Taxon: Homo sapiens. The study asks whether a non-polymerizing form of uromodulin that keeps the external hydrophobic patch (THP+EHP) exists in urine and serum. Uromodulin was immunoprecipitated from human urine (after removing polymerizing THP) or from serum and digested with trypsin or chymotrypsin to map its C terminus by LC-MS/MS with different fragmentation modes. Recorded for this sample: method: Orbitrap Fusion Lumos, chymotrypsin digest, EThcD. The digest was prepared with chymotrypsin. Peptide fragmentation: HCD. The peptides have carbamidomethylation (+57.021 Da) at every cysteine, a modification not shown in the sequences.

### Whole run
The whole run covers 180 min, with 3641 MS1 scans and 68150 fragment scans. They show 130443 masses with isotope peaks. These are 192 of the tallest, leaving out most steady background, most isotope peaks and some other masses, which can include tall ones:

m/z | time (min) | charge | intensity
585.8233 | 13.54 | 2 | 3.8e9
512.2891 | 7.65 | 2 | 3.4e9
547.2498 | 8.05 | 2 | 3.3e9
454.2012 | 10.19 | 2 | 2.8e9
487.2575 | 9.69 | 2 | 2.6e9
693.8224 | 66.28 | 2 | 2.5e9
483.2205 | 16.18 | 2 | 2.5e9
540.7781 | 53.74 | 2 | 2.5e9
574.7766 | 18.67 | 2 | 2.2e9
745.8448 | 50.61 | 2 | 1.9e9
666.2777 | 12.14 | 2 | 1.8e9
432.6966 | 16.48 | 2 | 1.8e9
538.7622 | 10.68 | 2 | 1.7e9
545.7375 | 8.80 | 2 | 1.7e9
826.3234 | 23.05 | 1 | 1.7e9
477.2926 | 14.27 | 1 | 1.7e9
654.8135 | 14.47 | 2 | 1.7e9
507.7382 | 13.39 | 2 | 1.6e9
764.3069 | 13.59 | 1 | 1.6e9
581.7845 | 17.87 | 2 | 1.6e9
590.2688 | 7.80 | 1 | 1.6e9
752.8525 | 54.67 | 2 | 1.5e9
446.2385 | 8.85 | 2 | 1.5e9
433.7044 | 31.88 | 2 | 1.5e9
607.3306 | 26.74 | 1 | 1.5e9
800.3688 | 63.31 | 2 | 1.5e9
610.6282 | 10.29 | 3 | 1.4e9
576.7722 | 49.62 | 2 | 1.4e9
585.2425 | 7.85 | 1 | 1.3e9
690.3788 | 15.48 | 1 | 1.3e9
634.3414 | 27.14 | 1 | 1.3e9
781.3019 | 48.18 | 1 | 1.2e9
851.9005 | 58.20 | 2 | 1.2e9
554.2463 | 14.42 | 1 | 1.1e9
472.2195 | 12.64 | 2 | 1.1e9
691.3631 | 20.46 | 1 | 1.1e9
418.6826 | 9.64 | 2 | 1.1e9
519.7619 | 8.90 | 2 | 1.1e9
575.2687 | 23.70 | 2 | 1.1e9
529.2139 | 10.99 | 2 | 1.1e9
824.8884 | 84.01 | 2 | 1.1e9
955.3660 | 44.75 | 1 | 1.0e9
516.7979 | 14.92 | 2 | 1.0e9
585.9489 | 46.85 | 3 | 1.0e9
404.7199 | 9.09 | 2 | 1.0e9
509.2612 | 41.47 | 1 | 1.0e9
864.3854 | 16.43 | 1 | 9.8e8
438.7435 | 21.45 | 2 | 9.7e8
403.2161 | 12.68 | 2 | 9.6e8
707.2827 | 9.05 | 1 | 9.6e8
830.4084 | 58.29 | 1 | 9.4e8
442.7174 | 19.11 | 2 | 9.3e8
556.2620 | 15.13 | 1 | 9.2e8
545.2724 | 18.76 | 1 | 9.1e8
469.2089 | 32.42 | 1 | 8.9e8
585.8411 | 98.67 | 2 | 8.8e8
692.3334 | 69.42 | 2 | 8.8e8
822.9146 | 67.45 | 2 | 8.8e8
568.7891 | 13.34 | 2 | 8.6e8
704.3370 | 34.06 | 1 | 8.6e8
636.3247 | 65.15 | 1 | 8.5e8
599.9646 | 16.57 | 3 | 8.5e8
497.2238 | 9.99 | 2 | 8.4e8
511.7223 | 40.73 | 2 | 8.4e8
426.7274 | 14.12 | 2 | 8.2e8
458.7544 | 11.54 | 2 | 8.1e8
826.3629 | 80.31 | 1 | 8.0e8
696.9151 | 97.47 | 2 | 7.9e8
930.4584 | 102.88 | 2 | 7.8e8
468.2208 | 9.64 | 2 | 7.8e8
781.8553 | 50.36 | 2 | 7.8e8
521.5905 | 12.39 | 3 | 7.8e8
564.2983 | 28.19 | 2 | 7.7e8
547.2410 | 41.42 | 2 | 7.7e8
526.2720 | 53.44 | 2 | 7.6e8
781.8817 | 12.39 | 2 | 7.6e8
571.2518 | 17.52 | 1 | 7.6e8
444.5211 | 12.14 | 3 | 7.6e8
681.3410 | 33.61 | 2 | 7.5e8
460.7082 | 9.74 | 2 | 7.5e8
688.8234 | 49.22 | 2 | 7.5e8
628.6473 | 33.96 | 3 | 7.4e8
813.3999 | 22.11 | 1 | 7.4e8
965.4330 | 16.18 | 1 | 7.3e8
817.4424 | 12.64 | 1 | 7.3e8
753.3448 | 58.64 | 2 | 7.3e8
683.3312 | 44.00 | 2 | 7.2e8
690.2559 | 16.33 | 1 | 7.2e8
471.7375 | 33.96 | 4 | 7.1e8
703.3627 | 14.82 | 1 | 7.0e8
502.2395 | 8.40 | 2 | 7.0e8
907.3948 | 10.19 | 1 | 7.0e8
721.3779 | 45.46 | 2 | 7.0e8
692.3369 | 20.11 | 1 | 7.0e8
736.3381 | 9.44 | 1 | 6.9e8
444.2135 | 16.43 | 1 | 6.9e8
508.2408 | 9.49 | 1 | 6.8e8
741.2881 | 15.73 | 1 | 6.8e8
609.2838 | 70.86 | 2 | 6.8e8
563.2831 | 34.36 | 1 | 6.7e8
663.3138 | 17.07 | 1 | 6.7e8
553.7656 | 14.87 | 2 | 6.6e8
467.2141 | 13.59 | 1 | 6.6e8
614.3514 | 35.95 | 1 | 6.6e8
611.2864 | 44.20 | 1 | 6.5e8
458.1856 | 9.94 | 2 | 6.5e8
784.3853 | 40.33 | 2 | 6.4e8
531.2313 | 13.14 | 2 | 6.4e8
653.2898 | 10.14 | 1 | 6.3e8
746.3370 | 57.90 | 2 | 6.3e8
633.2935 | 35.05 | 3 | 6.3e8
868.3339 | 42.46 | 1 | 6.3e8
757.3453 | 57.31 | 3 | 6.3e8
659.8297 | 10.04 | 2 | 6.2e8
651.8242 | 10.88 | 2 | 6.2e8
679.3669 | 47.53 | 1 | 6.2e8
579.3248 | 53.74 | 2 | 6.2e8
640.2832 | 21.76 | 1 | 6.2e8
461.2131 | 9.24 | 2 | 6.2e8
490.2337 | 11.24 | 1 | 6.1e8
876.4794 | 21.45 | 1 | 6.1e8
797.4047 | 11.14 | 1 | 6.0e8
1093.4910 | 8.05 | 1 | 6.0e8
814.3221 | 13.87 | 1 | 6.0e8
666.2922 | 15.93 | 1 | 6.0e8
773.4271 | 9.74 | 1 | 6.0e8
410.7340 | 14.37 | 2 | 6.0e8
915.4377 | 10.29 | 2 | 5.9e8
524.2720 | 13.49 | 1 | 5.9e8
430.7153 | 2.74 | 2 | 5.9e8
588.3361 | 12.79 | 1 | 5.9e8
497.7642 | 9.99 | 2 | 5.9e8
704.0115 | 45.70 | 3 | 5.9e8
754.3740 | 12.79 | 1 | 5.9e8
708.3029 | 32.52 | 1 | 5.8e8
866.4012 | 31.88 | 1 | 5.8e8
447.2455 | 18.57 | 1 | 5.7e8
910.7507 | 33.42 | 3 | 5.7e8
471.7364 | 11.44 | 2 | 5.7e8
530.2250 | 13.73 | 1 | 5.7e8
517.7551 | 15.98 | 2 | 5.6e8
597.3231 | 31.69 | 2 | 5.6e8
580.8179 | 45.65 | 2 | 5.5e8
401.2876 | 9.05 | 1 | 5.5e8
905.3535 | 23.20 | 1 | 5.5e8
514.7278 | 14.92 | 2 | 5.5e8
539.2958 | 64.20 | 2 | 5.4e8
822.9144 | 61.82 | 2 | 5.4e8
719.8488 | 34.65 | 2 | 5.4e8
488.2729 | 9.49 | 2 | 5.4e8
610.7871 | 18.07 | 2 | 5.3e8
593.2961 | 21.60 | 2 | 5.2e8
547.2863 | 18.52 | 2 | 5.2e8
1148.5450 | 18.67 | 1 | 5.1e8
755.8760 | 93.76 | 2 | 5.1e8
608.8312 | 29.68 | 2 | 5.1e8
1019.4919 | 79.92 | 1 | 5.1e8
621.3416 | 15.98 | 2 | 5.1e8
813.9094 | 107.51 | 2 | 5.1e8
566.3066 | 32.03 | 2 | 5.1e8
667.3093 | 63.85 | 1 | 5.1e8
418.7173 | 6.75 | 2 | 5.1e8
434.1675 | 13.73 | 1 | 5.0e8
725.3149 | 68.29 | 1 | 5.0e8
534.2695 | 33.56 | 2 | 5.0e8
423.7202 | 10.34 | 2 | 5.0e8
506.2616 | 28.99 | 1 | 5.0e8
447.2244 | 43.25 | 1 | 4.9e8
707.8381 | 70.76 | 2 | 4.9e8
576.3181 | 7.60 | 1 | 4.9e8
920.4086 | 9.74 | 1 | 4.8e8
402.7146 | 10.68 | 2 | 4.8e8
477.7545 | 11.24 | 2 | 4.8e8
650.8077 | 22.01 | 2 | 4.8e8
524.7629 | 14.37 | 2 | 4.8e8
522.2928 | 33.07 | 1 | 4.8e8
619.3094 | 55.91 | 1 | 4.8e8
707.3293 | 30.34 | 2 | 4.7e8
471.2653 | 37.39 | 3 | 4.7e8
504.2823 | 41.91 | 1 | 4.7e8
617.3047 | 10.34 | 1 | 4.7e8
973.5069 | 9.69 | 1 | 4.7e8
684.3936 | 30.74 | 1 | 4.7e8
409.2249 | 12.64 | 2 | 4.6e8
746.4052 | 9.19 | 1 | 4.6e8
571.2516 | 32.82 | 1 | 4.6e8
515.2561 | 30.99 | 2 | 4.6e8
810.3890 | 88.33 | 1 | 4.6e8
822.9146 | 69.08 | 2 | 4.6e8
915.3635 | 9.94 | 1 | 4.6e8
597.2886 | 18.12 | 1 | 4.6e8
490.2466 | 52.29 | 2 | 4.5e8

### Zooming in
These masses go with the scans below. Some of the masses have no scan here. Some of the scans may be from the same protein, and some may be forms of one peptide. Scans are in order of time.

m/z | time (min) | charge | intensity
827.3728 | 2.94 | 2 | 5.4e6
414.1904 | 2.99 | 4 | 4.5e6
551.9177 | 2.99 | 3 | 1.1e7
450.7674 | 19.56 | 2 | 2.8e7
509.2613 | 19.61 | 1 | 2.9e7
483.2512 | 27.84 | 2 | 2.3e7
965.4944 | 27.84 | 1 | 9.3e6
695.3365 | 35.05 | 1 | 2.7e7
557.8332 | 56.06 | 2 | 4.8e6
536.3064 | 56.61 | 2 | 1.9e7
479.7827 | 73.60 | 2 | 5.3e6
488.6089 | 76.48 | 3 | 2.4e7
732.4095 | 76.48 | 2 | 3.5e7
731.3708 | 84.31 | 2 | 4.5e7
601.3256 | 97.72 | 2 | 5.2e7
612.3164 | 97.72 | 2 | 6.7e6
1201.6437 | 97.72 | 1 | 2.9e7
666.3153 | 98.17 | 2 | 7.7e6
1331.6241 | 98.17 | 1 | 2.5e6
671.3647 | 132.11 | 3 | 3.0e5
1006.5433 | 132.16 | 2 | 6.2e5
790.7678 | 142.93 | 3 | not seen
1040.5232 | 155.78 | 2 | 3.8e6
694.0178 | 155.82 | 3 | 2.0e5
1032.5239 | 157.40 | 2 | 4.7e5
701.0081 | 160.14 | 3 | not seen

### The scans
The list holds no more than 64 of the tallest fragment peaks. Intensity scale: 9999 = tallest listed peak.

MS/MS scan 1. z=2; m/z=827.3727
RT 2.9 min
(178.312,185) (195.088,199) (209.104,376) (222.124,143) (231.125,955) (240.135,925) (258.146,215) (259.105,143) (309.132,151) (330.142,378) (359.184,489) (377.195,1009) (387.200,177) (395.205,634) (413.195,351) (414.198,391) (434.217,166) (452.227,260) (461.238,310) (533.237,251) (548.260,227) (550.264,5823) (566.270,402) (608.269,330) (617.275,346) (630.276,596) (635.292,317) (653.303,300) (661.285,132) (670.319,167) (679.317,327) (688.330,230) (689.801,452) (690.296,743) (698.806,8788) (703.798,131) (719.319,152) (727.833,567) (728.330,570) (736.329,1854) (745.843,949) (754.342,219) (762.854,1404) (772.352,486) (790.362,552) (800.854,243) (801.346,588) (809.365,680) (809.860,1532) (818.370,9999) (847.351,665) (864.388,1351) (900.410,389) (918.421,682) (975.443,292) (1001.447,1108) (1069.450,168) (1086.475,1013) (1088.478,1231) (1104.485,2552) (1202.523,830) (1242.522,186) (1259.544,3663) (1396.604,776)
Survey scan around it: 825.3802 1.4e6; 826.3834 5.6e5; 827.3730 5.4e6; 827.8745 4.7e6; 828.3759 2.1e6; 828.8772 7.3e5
Annotated peaks: 195.088 is int HG | 240.135 is b2-H2O+ | 258.146 is b2+ | 259.105 is int GNS | 309.132 is int HGN | 377.195 is b3-H2O+ | 395.205 is b3+ | 434.217 is b4-H2O+ | 452.227 is b4+ | 533.237 is y4-NH3+ | 548.260 is b5-H2O+ | 550.264 is y4+ | 566.270 is b5+ | 630.276 is y11++ | 635.292 is b6-H2O+ | 653.303 is b6+ | 670.319 is b12-H2O++ | 689.801 is y12-H2O++ | 690.296 is y12-NH3++ | 698.806 is y12++ | 727.833 is b13-H2O++ | 728.330 is b13-NH3++ | 736.329 is y6+ | 754.342 is y13-NH3++ | 762.854 is y13++ | 772.352 is b7-H2O+ | 790.362 is b7+ | 818.370 is parent-H2O++ | 864.388 is y7+ | 900.410 is b8-H2O+ | 918.421 is b8+ | 975.443 is b9+ | 1001.447 is y8+ | 1086.475 is b10-H2O+ | 1088.478 is y9+ | 1104.485 is b10+ | 1202.523 is y10+ | 1242.522 is y11-NH3+ | 1259.544 is y11+ | 1396.604 is y12+
Ranking: {"EKHGNSHQGEPRDY": "99%"}
From: Keratin, type I cytoskeletal 10 (KRT10, P13645) (or a close relative), a common contaminant

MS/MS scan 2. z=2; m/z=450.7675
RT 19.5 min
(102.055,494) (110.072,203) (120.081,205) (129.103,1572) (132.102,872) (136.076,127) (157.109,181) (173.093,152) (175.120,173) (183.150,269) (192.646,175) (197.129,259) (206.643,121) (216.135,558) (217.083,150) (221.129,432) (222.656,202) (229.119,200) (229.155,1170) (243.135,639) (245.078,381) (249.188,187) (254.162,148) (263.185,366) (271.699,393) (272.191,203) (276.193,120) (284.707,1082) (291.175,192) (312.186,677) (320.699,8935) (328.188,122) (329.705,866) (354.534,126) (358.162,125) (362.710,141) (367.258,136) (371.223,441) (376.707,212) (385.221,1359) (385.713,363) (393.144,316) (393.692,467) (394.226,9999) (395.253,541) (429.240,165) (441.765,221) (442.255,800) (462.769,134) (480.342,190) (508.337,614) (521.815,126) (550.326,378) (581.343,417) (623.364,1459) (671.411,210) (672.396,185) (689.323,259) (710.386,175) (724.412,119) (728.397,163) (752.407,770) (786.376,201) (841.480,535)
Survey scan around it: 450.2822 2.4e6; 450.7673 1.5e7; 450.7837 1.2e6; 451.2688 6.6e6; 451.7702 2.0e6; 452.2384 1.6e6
Annotated peaks: 102.055 is Imm-E | 132.102 is y1+ | 217.083 is int DE-CO | 229.119 is int LD | 243.135 is y2-H2O+ | 245.078 is int DE | 263.185 is b4++ | 312.186 is b5-NH3++ | 320.699 is b5++ | 328.188 is int VLD | 358.162 is y3-H2O+ | 376.707 is b6-NH3++ | 385.221 is b6++ | 395.253 is b3-NH3+ | 441.765 is parent-H2O++ | 442.255 is parent-NH3++ | 508.337 is b4-NH3+ | 623.364 is b5-NH3+ | 752.407 is b6-NH3+
Ranking: {"RRVLDEL": "45%", "RRVLDEI": "45%"}
From: Keratin, type I cytoskeletal 10 (KRT10, P13645) (or a close relative), a common contaminant

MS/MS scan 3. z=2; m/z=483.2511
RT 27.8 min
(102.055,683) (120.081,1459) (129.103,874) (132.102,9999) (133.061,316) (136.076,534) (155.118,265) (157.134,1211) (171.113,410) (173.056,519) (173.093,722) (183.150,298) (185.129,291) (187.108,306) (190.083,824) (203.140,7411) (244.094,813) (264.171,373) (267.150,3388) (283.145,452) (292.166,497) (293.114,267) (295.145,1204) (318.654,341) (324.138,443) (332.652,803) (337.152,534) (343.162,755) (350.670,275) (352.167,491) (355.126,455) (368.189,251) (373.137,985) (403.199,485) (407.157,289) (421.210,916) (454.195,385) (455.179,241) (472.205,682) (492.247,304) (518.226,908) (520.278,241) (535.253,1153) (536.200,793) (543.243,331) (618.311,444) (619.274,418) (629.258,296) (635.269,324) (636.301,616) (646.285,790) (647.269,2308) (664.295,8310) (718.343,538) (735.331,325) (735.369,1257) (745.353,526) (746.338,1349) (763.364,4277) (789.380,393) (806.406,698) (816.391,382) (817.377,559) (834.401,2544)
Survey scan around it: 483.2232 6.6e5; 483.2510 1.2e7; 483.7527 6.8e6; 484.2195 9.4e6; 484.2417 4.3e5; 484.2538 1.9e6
Annotated peaks: 102.055 is Imm-E | 132.102 is y1+ | 136.076 is Imm-Y | 171.113 is int VA | 185.129 is y2-H2O+ | 203.140 is y2+ | 244.094 is int EN | 264.171 is a2+ | 292.166 is b2+ | 293.114 is int YE | 324.138 is b5-NH3++ | 332.652 is b5++ | 343.162 is int NEV | 355.126 is int ENE-H2O | 373.137 is int ENE | 403.199 is b3-H2O+ | 407.157 is int YEN | 421.210 is b3+ | 472.205 is int ENEV | 518.226 is b4-NH3+ | 535.253 is b4+ | 536.200 is int YENE | 636.301 is a5+ | 646.285 is b5-H2O+ | 647.269 is b5-NH3+ | 664.295 is b5+ | 735.369 is a6+ | 745.353 is b6-H2O+ | 746.338 is b6-NH3+ | 763.364 is b6+ | 806.406 is a7+ | 816.391 is b7-H2O+ | 817.377 is b7-NH3+ | 834.401 is b7+
Ranking: {"KYENEVAL": "99%"}
From: Keratin, type I cytoskeletal 10 (KRT10, P13645) (or a close relative), a common contaminant

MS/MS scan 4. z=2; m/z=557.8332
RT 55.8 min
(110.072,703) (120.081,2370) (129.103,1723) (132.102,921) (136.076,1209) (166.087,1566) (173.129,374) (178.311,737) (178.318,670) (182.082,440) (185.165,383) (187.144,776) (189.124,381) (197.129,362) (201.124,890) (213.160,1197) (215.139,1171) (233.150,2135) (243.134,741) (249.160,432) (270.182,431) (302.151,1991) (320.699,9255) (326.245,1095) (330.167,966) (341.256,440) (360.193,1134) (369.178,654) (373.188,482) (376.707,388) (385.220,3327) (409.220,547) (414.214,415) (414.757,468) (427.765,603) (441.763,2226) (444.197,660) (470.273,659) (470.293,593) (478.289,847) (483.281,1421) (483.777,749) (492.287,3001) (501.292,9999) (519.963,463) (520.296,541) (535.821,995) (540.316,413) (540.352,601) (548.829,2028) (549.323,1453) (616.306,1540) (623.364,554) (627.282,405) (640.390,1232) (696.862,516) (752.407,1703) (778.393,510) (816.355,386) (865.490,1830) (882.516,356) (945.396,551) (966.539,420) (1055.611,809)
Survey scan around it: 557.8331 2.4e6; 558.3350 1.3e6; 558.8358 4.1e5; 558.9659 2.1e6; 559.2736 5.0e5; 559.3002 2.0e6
Annotated peaks: 132.102 is y1+ | 185.165 is int VL-CO | 213.160 is int VL | 215.139 is y2-H2O+ | 233.150 is y2+ | 243.134 is int EI | 320.699 is b5++ | 376.707 is b6-NH3++ | 385.220 is b6++ | 441.763 is b7++ | 483.281 is b8-H2O++ | 483.777 is b8-NH3++ | 492.287 is b8++ | 548.829 is parent-H2O++ | 549.323 is parent-NH3++ | 623.364 is b5-NH3+ | 640.390 is b5+ | 752.407 is b6-NH3+ | 865.490 is b7-NH3+ | 882.516 is b7+ | 966.539 is b8-NH3+
Ranking: {"RRVLDEITL": "50%", "RRVLDELTL": "50%"}
From: Keratin, type I cytoskeletal 10 (KRT10, P13645) (or a close relative), a common contaminant

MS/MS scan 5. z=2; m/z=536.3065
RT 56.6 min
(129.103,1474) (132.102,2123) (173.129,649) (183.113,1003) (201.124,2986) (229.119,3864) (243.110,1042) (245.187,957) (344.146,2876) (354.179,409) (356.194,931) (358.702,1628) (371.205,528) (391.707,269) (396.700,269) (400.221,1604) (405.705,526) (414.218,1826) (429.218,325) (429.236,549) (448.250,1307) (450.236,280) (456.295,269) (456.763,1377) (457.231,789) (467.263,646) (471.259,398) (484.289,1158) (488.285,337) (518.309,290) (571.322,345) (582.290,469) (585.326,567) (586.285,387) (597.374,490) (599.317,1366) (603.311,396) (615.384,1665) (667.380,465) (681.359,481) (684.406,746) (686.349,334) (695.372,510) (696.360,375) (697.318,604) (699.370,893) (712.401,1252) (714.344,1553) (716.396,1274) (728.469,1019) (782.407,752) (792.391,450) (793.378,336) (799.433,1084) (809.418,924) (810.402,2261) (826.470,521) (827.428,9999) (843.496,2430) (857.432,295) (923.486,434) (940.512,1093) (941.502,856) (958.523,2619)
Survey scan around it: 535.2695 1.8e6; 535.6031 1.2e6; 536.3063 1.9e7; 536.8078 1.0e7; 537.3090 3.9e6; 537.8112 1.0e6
Annotated peaks: 132.102 is y1+ | 201.124 is a2+ | 229.119 is b2+ | 243.110 is int NQ | 245.187 is y2+ | 344.146 is b3+ | 356.194 is int NQI | 371.205 is int KNQ | 405.705 is b7-NH3++ | 414.218 is b7++ | 429.236 is a4+ | 457.231 is b4+ | 471.259 is int DLKN | 484.289 is int LKNQ | 585.326 is b5+ | 615.384 is y5+ | 681.359 is b6-H2O+ | 699.370 is b6+ | 728.469 is y6+ | 799.433 is a7+ | 809.418 is b7-H2O+ | 810.402 is b7-NH3+ | 826.470 is y7-NH3+ | 827.428 is b7+ | 843.496 is y7+ | 923.486 is b8-NH3+ | 940.512 is b8+ | 941.502 is y8-NH3+ | 958.523 is y8+
Ranking: {"IDDLKNQIL": "50%", "IDDLKNQII": "50%"}
From: Keratin, type I cytoskeletal 10 (KRT10, P13645) (or a close relative), a common contaminant

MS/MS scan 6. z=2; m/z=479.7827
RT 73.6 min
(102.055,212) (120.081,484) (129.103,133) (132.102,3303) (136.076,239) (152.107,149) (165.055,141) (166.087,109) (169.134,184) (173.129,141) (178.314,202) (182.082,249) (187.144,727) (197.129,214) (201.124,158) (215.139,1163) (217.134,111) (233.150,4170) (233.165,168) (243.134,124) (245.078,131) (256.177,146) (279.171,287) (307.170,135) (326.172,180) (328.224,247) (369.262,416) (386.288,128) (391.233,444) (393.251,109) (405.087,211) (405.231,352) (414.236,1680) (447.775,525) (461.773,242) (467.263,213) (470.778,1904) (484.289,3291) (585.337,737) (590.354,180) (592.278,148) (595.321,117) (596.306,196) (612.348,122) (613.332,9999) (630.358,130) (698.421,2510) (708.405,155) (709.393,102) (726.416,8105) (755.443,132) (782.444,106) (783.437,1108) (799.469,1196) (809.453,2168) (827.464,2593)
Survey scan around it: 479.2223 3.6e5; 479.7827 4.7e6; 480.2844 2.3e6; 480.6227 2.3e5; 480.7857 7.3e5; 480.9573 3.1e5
Annotated peaks: 102.055 is Imm-E | 132.102 is y1+ | 215.139 is y2-H2O+ | 233.150 is y2+ | 243.134 is int EI | 245.078 is int DE | 256.177 is b2+ | 307.170 is b5++ | 328.224 is y3-H2O+ | 369.262 is b3+ | 405.231 is b7-H2O++ | 414.236 is b7++ | 467.263 is b4-NH3+ | 470.778 is parent-H2O++ | 484.289 is b4+ | 585.337 is a5+ | 595.321 is b5-H2O+ | 596.306 is b5-NH3+ | 613.332 is b5+ | 698.421 is a6+ | 708.405 is b6-H2O+ | 709.393 is b6-NH3+ | 726.416 is b6+ | 799.469 is a7+ | 809.453 is b7-H2O+ | 827.464 is b7+
Ranking: {"RVLDEITL": "50%", "RVLDELTL": "50%"}
From: Keratin, type I cytoskeletal 10 (KRT10, P13645) (or a close relative), a common contaminant

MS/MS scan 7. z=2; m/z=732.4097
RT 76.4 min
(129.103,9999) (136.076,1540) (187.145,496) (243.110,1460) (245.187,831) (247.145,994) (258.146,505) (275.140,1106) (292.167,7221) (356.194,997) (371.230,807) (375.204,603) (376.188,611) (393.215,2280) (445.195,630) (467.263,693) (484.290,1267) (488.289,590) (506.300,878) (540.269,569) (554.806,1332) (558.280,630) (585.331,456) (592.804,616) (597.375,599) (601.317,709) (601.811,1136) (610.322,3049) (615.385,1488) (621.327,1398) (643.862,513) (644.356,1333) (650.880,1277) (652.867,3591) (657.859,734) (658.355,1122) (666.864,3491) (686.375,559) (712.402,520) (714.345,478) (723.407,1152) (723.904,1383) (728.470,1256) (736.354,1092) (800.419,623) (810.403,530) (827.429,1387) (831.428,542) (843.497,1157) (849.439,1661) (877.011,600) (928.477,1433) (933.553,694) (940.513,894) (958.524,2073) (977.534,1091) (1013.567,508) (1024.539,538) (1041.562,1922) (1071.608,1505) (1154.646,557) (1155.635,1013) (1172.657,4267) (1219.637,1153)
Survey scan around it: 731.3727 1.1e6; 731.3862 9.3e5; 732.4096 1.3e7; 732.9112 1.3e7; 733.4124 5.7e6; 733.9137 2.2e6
Annotated peaks: 136.076 is Imm-Y | 243.110 is int NQ | 245.187 is y2+ | 275.140 is b2-NH3+ | 292.167 is b2+ | 356.194 is int NQI | 375.204 is b3-H2O+ | 376.188 is b3-NH3+ | 393.215 is b3+ | 445.195 is int TIDD | 484.290 is int LKNQ | 488.289 is b4-H2O+ | 506.300 is b4+ | 601.317 is b10-H2O++ | 601.811 is b10-NH3++ | 610.322 is b10++ | 615.385 is y5+ | 621.327 is b5+ | 650.880 is y11++ | 657.859 is b11-H2O++ | 658.355 is b11-NH3++ | 666.864 is b11++ | 723.407 is parent-H2O++ | 723.904 is parent-NH3++ | 728.470 is y6+ | 736.354 is b6+ | 831.428 is b7-H2O+ | 843.497 is y7+ | 849.439 is b7+ | 940.513 is y8-H2O+ | 958.524 is y8+ | 977.534 is b8+ | 1071.608 is y9+ | 1154.646 is y10-H2O+ | 1155.635 is y10-NH3+ | 1172.657 is y10+ | 1219.637 is b10+
Ranking: {"YKTIDDLKNQIL": "99%"}
From: Keratin, type I cytoskeletal 10 (KRT10, P13645) (or a close relative), a common contaminant

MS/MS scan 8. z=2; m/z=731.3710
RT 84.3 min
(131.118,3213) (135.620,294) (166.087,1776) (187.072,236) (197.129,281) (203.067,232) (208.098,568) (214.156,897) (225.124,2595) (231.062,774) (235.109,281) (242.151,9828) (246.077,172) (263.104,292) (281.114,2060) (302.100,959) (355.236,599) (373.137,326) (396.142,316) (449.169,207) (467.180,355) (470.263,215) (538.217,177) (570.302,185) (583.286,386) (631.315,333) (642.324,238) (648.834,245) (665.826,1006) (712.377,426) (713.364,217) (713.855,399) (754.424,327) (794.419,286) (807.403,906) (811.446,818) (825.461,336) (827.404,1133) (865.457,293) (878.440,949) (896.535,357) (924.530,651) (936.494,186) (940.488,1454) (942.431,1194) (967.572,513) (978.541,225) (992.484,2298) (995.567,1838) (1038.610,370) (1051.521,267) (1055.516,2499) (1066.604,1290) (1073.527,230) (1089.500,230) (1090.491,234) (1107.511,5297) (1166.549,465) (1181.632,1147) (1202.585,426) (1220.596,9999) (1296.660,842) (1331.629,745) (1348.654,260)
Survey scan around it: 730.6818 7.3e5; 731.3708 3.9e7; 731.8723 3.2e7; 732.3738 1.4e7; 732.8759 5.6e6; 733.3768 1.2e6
Annotated peaks: 166.087 is y1+ | 187.072 is int AD | 203.067 is int DD-CO | 214.156 is a2+ | 225.124 is b2-NH3+ | 231.062 is int DD | 242.151 is b2+ | 263.104 is y2-H2O+ | 281.114 is y2+ | 302.100 is int ADD | 355.236 is b3+ | 373.137 is int AADD | 396.142 is y3+ | 449.169 is y4-H2O+ | 467.180 is y4+ | 470.263 is b4+ | 538.217 is y5+ | 648.834 is b12++ | 665.826 is y12-H2O++ | 794.419 is b7-NH3+ | 807.403 is y7+ | 811.446 is b7+ | 878.440 is y8+ | 896.535 is a8+ | 924.530 is b8+ | 967.572 is a9+ | 978.541 is b9-NH3+ | 992.484 is y9+ | 995.567 is b9+ | 1038.610 is a10+ | 1066.604 is b10+ | 1089.500 is y10-H2O+ | 1090.491 is y10-NH3+ | 1107.511 is y10+ | 1181.632 is b11+ | 1202.585 is y11-H2O+ | 1220.596 is y11+ | 1296.660 is b12+ | 1331.629 is y12-NH3+ | 1348.654 is y12+
Ranking: {"LQIDNARLAADDF": "99%"}
From: Keratin, type I cytoskeletal 10 (KRT10, P13645) (or a close relative), a common contaminant

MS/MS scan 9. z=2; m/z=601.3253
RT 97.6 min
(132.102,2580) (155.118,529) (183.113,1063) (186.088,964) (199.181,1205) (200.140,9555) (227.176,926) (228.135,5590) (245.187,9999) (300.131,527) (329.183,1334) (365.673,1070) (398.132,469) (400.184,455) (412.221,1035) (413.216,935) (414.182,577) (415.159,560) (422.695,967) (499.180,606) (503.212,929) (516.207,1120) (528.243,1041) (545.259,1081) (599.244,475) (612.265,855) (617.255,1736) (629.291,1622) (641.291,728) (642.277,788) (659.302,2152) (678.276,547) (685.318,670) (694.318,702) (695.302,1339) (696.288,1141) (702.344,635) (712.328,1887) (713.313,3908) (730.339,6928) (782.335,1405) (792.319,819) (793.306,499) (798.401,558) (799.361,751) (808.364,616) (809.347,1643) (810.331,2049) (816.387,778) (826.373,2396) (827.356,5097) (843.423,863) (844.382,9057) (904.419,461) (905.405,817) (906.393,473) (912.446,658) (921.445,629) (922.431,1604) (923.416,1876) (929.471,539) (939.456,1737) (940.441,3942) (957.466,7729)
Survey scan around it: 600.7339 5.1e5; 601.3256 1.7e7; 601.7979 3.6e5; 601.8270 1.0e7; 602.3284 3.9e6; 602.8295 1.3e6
Annotated peaks: 132.102 is y1+ | 186.088 is int NA | 200.140 is a2+ | 227.176 is y2-H2O+ | 228.135 is b2+ | 245.187 is y2+ | 300.131 is int NAN | 329.183 is b3+ | 412.221 is b4-H2O+ | 413.216 is int NANI | 415.159 is int DNAN | 545.259 is b5+ | 641.291 is b6-H2O+ | 642.277 is b6-NH3+ | 659.302 is b6+ | 702.344 is a7+ | 712.328 is b7-H2O+ | 713.313 is b7-NH3+ | 730.339 is b7+ | 816.387 is a8+ | 826.373 is b8-H2O+ | 827.356 is b8-NH3+ | 844.382 is b8+ | 929.471 is a9+ | 939.456 is b9-H2O+ | 940.441 is b9-NH3+ | 957.466 is b9+
Ranking: {"NLTTDNANILL": "99%"}
From: Keratin, type I cytoskeletal 10 (KRT10, P13645) (or a close relative), a common contaminant

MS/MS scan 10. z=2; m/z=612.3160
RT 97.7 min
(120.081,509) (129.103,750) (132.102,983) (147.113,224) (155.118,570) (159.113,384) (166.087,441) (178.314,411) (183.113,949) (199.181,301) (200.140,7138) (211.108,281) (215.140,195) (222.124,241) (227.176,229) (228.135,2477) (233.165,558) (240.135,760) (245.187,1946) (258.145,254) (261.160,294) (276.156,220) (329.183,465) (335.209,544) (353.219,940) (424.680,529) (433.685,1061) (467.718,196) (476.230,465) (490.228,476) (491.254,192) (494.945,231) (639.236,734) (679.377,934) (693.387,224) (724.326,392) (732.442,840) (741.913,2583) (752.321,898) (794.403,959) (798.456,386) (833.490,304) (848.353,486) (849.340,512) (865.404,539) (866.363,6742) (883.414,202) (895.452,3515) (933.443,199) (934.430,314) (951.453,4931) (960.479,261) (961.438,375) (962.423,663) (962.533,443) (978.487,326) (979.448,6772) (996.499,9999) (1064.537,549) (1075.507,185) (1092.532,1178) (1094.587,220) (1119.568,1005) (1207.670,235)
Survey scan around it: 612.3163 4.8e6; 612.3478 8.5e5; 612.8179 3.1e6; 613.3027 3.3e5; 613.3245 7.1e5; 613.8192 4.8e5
Compared with scan 9, this peptide measures about 21.98 Da heavier. Recurring here: that scan's b2+, b3+, y1+ and y2+. Shifted by that mass: that scan's b7+ to 752.321, b8+ to 866.363, b9+ to 979.448.
Annotated peaks: 132.102 is y1+ | 200.140 is a2+ | 211.108 is b2-NH3+ | 215.140 is int LT | 227.176 is y2-H2O+ | 228.135 is b2+ | 245.187 is y2+ | 329.183 is b3+ | 724.326 is a7+ | 752.321 is b7+ | 794.403 is y7+ | 848.353 is b8-H2O+ | 849.340 is b8-NH3+ | 866.363 is b8+ | 895.452 is y8+ | 951.453 is a9+ | 961.438 is b9-H2O+ | 962.423 is b9-NH3+ | 978.487 is y9-H2O+ | 979.448 is b9+ | 996.499 is y9+ | 1064.537 is a10+ | 1075.507 is b10-NH3+ | 1092.532 is b10+
Ranking: {"NLTTDNANILL, carrying a sodium ion in place of a proton (+21.982 Da) at an undetermined site": "90%"}
From: Keratin, type I cytoskeletal 10 (KRT10, P13645) (or a close relative), a common contaminant

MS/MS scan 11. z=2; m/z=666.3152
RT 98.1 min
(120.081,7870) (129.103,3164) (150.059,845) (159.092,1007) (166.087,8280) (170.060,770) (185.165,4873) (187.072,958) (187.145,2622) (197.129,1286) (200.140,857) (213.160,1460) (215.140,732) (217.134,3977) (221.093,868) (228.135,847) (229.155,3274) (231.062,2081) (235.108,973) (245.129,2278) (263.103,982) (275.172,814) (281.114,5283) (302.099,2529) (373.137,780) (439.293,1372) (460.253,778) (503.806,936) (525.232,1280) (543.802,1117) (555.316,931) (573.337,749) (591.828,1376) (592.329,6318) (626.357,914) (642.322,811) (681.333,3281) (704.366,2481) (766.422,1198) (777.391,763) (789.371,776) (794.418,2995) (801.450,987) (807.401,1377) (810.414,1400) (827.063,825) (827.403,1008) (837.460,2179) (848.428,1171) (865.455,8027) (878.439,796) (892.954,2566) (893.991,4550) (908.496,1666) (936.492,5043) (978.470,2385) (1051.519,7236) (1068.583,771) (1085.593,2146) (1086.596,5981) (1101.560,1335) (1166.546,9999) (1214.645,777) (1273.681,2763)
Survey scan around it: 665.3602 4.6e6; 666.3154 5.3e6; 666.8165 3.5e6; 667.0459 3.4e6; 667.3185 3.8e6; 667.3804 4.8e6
Against scan 8, the neutral mass is about 130.11 Da lighter. Recurring here: scan 8's y1+, y2+, y7+ and y8+. Shifted by that mass: scan 8's b7+ to 681.333 (b6+ here), b8+ to 794.418 (b7+ here), b9+ to 865.455 (b8+ here), b10+ to 936.492 (b9+ here), b11+ to 1051.519 (b10+ here).
Annotated peaks: 120.081 is Imm-F | 166.087 is y1+ | 187.072 is int AD | 197.129 is a2+ | 231.062 is int DD | 263.103 is y2-H2O+ | 281.114 is y2+ | 302.099 is int ADD | 373.137 is int AADD | 525.232 is b5+ | 681.333 is b6+ | 766.422 is a7+ | 777.391 is b7-NH3+ | 794.418 is b7+ | 807.401 is y7+ | 837.460 is a8+ | 848.428 is b8-NH3+ | 865.455 is b8+ | 878.439 is y8+ | 908.496 is a9+ | 936.492 is b9+ | 1051.519 is b10+ | 1166.546 is b11+
Ranking: {"[-17.0265]-QIDNARLAADDF": "99%"}
From: Keratin, type I cytoskeletal 10 (KRT10, P13645) (or a close relative), a common contaminant
Likely interfering peptide: LVGGASLKPEFVDIINAKQ (3+, m/z 667.05): 213.160 is b2+ | 275.172 is y2+ | 460.253 is y4+ | 573.337 is y5+ | 801.450 is y7+ | 1273.681 is y11+

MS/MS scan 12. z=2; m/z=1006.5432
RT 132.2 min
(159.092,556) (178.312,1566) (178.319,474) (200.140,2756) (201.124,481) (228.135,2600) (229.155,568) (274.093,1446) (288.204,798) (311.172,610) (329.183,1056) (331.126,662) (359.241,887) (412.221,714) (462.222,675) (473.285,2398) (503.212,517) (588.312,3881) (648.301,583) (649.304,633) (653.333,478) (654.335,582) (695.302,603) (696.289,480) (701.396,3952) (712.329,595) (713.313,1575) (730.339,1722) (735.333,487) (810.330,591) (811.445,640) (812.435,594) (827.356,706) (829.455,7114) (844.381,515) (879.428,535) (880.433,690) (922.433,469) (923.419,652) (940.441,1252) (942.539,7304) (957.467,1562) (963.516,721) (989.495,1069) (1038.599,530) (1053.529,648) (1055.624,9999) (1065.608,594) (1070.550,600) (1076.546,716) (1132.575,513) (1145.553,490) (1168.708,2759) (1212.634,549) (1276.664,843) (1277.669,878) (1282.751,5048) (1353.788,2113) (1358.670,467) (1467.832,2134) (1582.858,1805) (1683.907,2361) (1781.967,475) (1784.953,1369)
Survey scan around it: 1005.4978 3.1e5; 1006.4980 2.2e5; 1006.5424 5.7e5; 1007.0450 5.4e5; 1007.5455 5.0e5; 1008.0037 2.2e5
Against scan 9, the neutral mass is about 810.44 Da heavier. Shared peaks include that scan's b2+, b3+, b7+, b8+ and b9+. Shifted by that mass: that scan's y1+ to 942.539 (y8+ here), y2+ to 1055.624 (y9+ here).
Annotated peaks: 200.140 is a2+ | 228.135 is b2+ | 288.204 is y2+ | 311.172 is b3-H2O+ | 329.183 is b3+ | 331.126 is int TDN | 359.241 is y3+ | 412.221 is b4-H2O+ | 473.285 is y4+ | 588.312 is y5+ | 701.396 is y6+ | 712.329 is b7-H2O+ | 713.313 is b7-NH3+ | 730.339 is b7+ | 811.445 is y7-H2O+ | 812.435 is y7-NH3+ | 827.356 is b8-NH3+ | 829.455 is y7+ | 844.381 is b8+ | 940.441 is b9-NH3+ | 942.539 is y8+ | 957.467 is b9+ | 1038.599 is y9-NH3+ | 1053.529 is b10-NH3+ | 1055.624 is y9+ | 1070.550 is b10+ | 1168.708 is y10+ | 1282.751 is y11+ | 1353.788 is y12+ | 1467.832 is y13+ | 1582.858 is y14+ | 1683.907 is y15+ | 1784.953 is y16+
Ranking: {"NLTTDNANILLQIDNARL": "99%"}
From: Keratin, type I cytoskeletal 10 (KRT10, P13645) (or a close relative), a common contaminant

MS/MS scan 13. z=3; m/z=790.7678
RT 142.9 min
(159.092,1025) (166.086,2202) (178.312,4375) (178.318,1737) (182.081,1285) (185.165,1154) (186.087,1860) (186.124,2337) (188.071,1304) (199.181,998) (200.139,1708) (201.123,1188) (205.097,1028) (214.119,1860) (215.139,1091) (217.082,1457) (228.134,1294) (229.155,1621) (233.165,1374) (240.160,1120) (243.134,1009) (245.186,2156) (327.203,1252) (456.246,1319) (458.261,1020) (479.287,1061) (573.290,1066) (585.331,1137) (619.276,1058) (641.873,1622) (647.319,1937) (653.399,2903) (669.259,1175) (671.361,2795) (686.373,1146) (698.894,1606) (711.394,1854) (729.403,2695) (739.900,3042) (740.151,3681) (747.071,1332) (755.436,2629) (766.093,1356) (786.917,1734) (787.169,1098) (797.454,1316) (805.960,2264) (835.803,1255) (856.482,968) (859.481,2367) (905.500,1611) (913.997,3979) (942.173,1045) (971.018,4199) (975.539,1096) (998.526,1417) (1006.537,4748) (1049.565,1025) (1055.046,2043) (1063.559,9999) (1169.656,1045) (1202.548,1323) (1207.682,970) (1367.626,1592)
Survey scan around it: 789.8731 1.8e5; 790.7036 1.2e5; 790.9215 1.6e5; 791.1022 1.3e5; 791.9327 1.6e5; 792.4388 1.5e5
Annotated peaks: 245.186 is y2+ | 456.246 is b8-NH3++ | 458.261 is b4+ | 573.290 is b5+ | 585.331 is b10++ | 641.873 is b11++ | 686.373 is b6+ | 698.894 is b12++ | 755.436 is b13++ | 805.960 is b14++ | 856.482 is b15++ | 913.997 is b16++ | 971.018 is b17++ | 1006.537 is b18++ | 1055.046 is b19-NH3++ | 1063.559 is b19++ | 1169.656 is b10+
Ranking: {"KTIDDLKNQILNLTTDNANIL": "99%"}
From: Keratin, type I cytoskeletal 10 (KRT10, P13645) (or a close relative), a common contaminant

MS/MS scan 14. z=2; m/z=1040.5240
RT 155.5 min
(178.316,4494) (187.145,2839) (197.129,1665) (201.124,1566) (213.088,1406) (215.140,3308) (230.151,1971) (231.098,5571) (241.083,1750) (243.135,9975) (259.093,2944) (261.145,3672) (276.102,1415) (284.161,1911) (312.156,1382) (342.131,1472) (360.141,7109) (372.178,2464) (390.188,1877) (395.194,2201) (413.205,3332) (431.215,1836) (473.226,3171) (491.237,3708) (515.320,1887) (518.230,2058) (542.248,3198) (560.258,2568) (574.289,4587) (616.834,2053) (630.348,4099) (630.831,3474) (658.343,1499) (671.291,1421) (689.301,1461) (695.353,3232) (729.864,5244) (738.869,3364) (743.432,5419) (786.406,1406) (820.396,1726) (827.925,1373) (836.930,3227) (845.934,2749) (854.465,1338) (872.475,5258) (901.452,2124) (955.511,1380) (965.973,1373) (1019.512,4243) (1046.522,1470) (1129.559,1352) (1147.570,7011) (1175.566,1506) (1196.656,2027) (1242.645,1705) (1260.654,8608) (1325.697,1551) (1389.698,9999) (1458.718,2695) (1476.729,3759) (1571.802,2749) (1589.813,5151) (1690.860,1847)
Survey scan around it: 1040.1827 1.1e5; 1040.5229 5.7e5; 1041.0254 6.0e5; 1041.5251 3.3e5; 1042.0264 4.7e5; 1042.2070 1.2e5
Annotated peaks: 187.145 is a2+ | 197.129 is b2-H2O+ | 201.124 is int SL | 213.088 is int TE-H2O | 215.140 is b2+ | 230.151 is int TK | 231.098 is int TE | 241.083 is int EE-H2O | 243.135 is y2-H2O+ | 259.093 is int EE | 261.145 is y2+ | 276.102 is int M[+15.9949]Q | 342.131 is int TEE-H2O | 360.141 is int TEE | 372.178 is y3-H2O+ | 390.188 is y3+ | 431.215 is int ESLT | 473.226 is y4-H2O+ | 491.237 is y4+ | 515.320 is b5+ | 518.230 is int LEM[+15.9949]Q | 574.289 is b10++ | 630.348 is b6+ | 630.831 is b11++ | 695.353 is b12++ | 729.864 is b13-H2O++ | 738.869 is b13++ | 743.432 is b7+ | 786.406 is b14-H2O++ | 820.396 is y7+ | 836.930 is b15-H2O++ | 845.934 is b15++ | 854.465 is b8-H2O+ | 872.475 is b8+ | 901.452 is b16-H2O++ | 955.511 is b9-CH4SO+ | 965.973 is b17-H2O++ | 1019.512 is b9+ | 1129.559 is b10-H2O+ | 1147.570 is b10+ | 1196.656 is b11-CH4SO+ | 1242.645 is b11-H2O+ | 1260.654 is b11+ | 1325.697 is b12-CH4SO+ | 1389.698 is b12+ | 1458.718 is b13-H2O+ | 1476.729 is b13+ | 1571.802 is b14-H2O+ | 1589.813 is b14+ | 1690.860 is b15+
Ranking: {"TLTKADLEM[+15.9949]QIESLTEEL": "99%"}
From: Keratin, type I cytoskeletal 10 (KRT10, P13645) (or a close relative), a common contaminant

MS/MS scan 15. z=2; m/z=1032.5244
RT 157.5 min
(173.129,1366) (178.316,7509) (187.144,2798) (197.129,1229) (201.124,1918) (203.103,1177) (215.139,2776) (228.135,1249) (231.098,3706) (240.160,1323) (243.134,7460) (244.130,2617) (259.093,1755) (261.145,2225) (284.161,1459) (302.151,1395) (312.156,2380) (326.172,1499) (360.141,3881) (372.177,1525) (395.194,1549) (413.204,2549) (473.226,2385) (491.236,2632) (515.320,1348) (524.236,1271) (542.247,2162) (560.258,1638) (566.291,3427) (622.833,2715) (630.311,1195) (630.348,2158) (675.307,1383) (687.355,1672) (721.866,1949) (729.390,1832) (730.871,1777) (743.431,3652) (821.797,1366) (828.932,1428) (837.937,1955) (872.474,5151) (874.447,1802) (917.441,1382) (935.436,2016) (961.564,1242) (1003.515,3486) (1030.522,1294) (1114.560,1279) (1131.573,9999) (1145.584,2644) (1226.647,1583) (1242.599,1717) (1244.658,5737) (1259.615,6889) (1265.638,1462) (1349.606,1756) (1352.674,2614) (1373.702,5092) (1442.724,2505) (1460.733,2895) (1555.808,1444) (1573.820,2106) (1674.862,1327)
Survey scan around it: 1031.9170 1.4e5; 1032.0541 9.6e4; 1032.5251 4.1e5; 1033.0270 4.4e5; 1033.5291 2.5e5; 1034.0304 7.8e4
Relative to scan 14, the neutral mass is about 16.00 Da lighter. Shared peaks include scan 14's b2+, b5+, b6+, b7+, b8+, y2+ and y4+. Shifted by that mass, divided by the ion's charge: that scan's b9+ to 1003.515, b10+ to 1131.573, b10++ to 566.291, b11+ to 1244.658, b11++ to 622.833.
Annotated peaks: 173.129 is int SL-CO | 187.144 is a2+ | 197.129 is b2-H2O+ | 201.124 is int SL | 203.103 is int TE-CO | 215.139 is b2+ | 231.098 is int TE | 243.134 is y2-H2O+ | 259.093 is int EE | 261.145 is y2+ | 360.141 is int TEE | 372.177 is y3-H2O+ | 473.226 is y4-H2O+ | 491.236 is y4+ | 515.320 is b5+ | 566.291 is b10++ | 622.833 is b11++ | 630.348 is b6+ | 687.355 is b12++ | 721.866 is b13-H2O++ | 730.871 is b13++ | 743.431 is b7+ | 828.932 is b15-H2O++ | 837.937 is b15++ | 872.474 is b8+ | 1003.515 is b9+ | 1131.573 is b10+ | 1226.647 is b11-H2O+ | 1244.658 is b11+ | 1373.702 is b12+ | 1442.724 is b13-H2O+ | 1460.733 is b13+ | 1555.808 is b14-H2O+ | 1573.820 is b14+ | 1674.862 is b15+
Ranking: {"TLTKADLEMQIESLTEEL": "99%"}
From: Keratin, type I cytoskeletal 10 (KRT10, P13645) (or a close relative), a common contaminant

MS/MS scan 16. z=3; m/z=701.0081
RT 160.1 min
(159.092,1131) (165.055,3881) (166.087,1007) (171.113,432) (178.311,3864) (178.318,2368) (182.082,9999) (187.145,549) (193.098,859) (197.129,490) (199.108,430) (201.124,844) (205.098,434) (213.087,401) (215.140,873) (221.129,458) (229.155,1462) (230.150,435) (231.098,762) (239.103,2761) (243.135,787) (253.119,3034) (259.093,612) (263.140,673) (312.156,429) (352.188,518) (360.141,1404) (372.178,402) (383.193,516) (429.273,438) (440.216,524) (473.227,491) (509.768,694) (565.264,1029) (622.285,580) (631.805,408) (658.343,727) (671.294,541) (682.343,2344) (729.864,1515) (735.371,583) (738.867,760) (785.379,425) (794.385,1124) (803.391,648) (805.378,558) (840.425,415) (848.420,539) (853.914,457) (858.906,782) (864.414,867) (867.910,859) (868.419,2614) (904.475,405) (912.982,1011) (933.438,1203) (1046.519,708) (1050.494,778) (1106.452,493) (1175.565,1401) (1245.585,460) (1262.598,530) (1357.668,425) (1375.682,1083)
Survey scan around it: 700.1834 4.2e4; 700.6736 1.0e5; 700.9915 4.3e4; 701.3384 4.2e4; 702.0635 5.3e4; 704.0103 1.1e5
Annotated peaks: 182.082 is y1+ | 230.150 is b2+ | 253.119 is y2+ | 360.141 is int TEE | 372.178 is int EEL | 473.227 is int LTEE | 631.805 is b11++ | 658.343 is b6+ | 729.864 is b13-H2O++ | 738.867 is b13++ | 794.385 is b14-H2O++ | 803.391 is b14++ | 805.378 is b7+ | 858.906 is b15-H2O++ | 867.910 is b15++ | 868.419 is b15++ isotope | 933.438 is b8+ | 1046.519 is b9+ | 1175.565 is b10+ | 1262.598 is b11+ | 1357.668 is b12-H2O+ | 1375.682 is b12+
Ranking: {"TKADLEM[+15.9949]QIESLTEELAY via the M+1 peak": "99%"}
From: Keratin, type I cytoskeletal 10 (KRT10, P13645) (or a close relative), a common contaminant

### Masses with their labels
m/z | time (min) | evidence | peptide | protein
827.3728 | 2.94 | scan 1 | EKHGNSHQGEPRDY | KRT10 (or a close relative), a contaminant
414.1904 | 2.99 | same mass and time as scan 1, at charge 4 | EKHGNSHQGEPRDY | KRT10 (or a close relative), a contaminant
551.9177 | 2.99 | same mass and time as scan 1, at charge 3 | EKHGNSHQGEPRDY | KRT10 (or a close relative), a contaminant
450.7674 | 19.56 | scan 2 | RRVLDEL (I or L uncertain) | KRT10 (or a close relative), a contaminant
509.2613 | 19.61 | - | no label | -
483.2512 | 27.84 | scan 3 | KYENEVAL | KRT10 (or a close relative), a contaminant
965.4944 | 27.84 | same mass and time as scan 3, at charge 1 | KYENEVAL | KRT10 (or a close relative), a contaminant
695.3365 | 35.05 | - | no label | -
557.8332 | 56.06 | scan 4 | RRVLDEITL (I or L uncertain) | KRT10 (or a close relative), a contaminant
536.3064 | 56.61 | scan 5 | IDDLKNQIL (I or L uncertain) | KRT10 (or a close relative), a contaminant
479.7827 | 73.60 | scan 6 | RVLDEITL (I or L uncertain) | KRT10 (or a close relative), a contaminant
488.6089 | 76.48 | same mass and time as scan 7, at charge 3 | YKTIDDLKNQIL | KRT10 (or a close relative), a contaminant
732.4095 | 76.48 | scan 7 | YKTIDDLKNQIL | KRT10 (or a close relative), a contaminant
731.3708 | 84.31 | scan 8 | LQIDNARLAADDF | KRT10 (or a close relative), a contaminant
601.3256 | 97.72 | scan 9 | NLTTDNANILL | KRT10 (or a close relative), a contaminant
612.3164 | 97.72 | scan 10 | NLTTDNANILL plus a sodium ion in place of a proton (+21.982 Da), site not determined | KRT10 (or a close relative), a contaminant
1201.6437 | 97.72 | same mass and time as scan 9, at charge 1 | NLTTDNANILL | KRT10 (or a close relative), a contaminant
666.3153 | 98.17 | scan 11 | [-17.0265]-QIDNARLAADDF | KRT10 (or a close relative), a contaminant
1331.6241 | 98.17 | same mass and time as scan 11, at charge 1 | [-17.0265]-QIDNARLAADDF | KRT10 (or a close relative), a contaminant
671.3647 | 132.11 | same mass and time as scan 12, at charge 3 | NLTTDNANILLQIDNARL | KRT10 (or a close relative), a contaminant
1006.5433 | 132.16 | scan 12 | NLTTDNANILLQIDNARL | KRT10 (or a close relative), a contaminant
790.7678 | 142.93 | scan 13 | KTIDDLKNQILNLTTDNANIL | KRT10 (or a close relative), a contaminant
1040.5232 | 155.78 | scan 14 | TLTKADLEM[+15.9949]QIESLTEEL | KRT10 (or a close relative), a contaminant
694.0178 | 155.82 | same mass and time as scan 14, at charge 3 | TLTKADLEM[+15.9949]QIESLTEEL | KRT10 (or a close relative), a contaminant
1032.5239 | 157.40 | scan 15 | TLTKADLEMQIESLTEEL | KRT10 (or a close relative), a contaminant
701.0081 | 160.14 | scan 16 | TKADLEM[+15.9949]QIESLTEELAY via the M+1 peak | KRT10 (or a close relative), a contaminant

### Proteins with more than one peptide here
- Scans 1, 2, 3, 4, 5, 6, 7, 8, 9, 10, 11, 12, 13, 14, 15 and 16: 14 peptides of Keratin, type I cytoskeletal 10 (KRT10, P13645), a common contaminant. These scans cover residues 183-196, 200-234, 237-244 and 256-282 of its 584 residues. 6 of the peptides could also come from a close relative.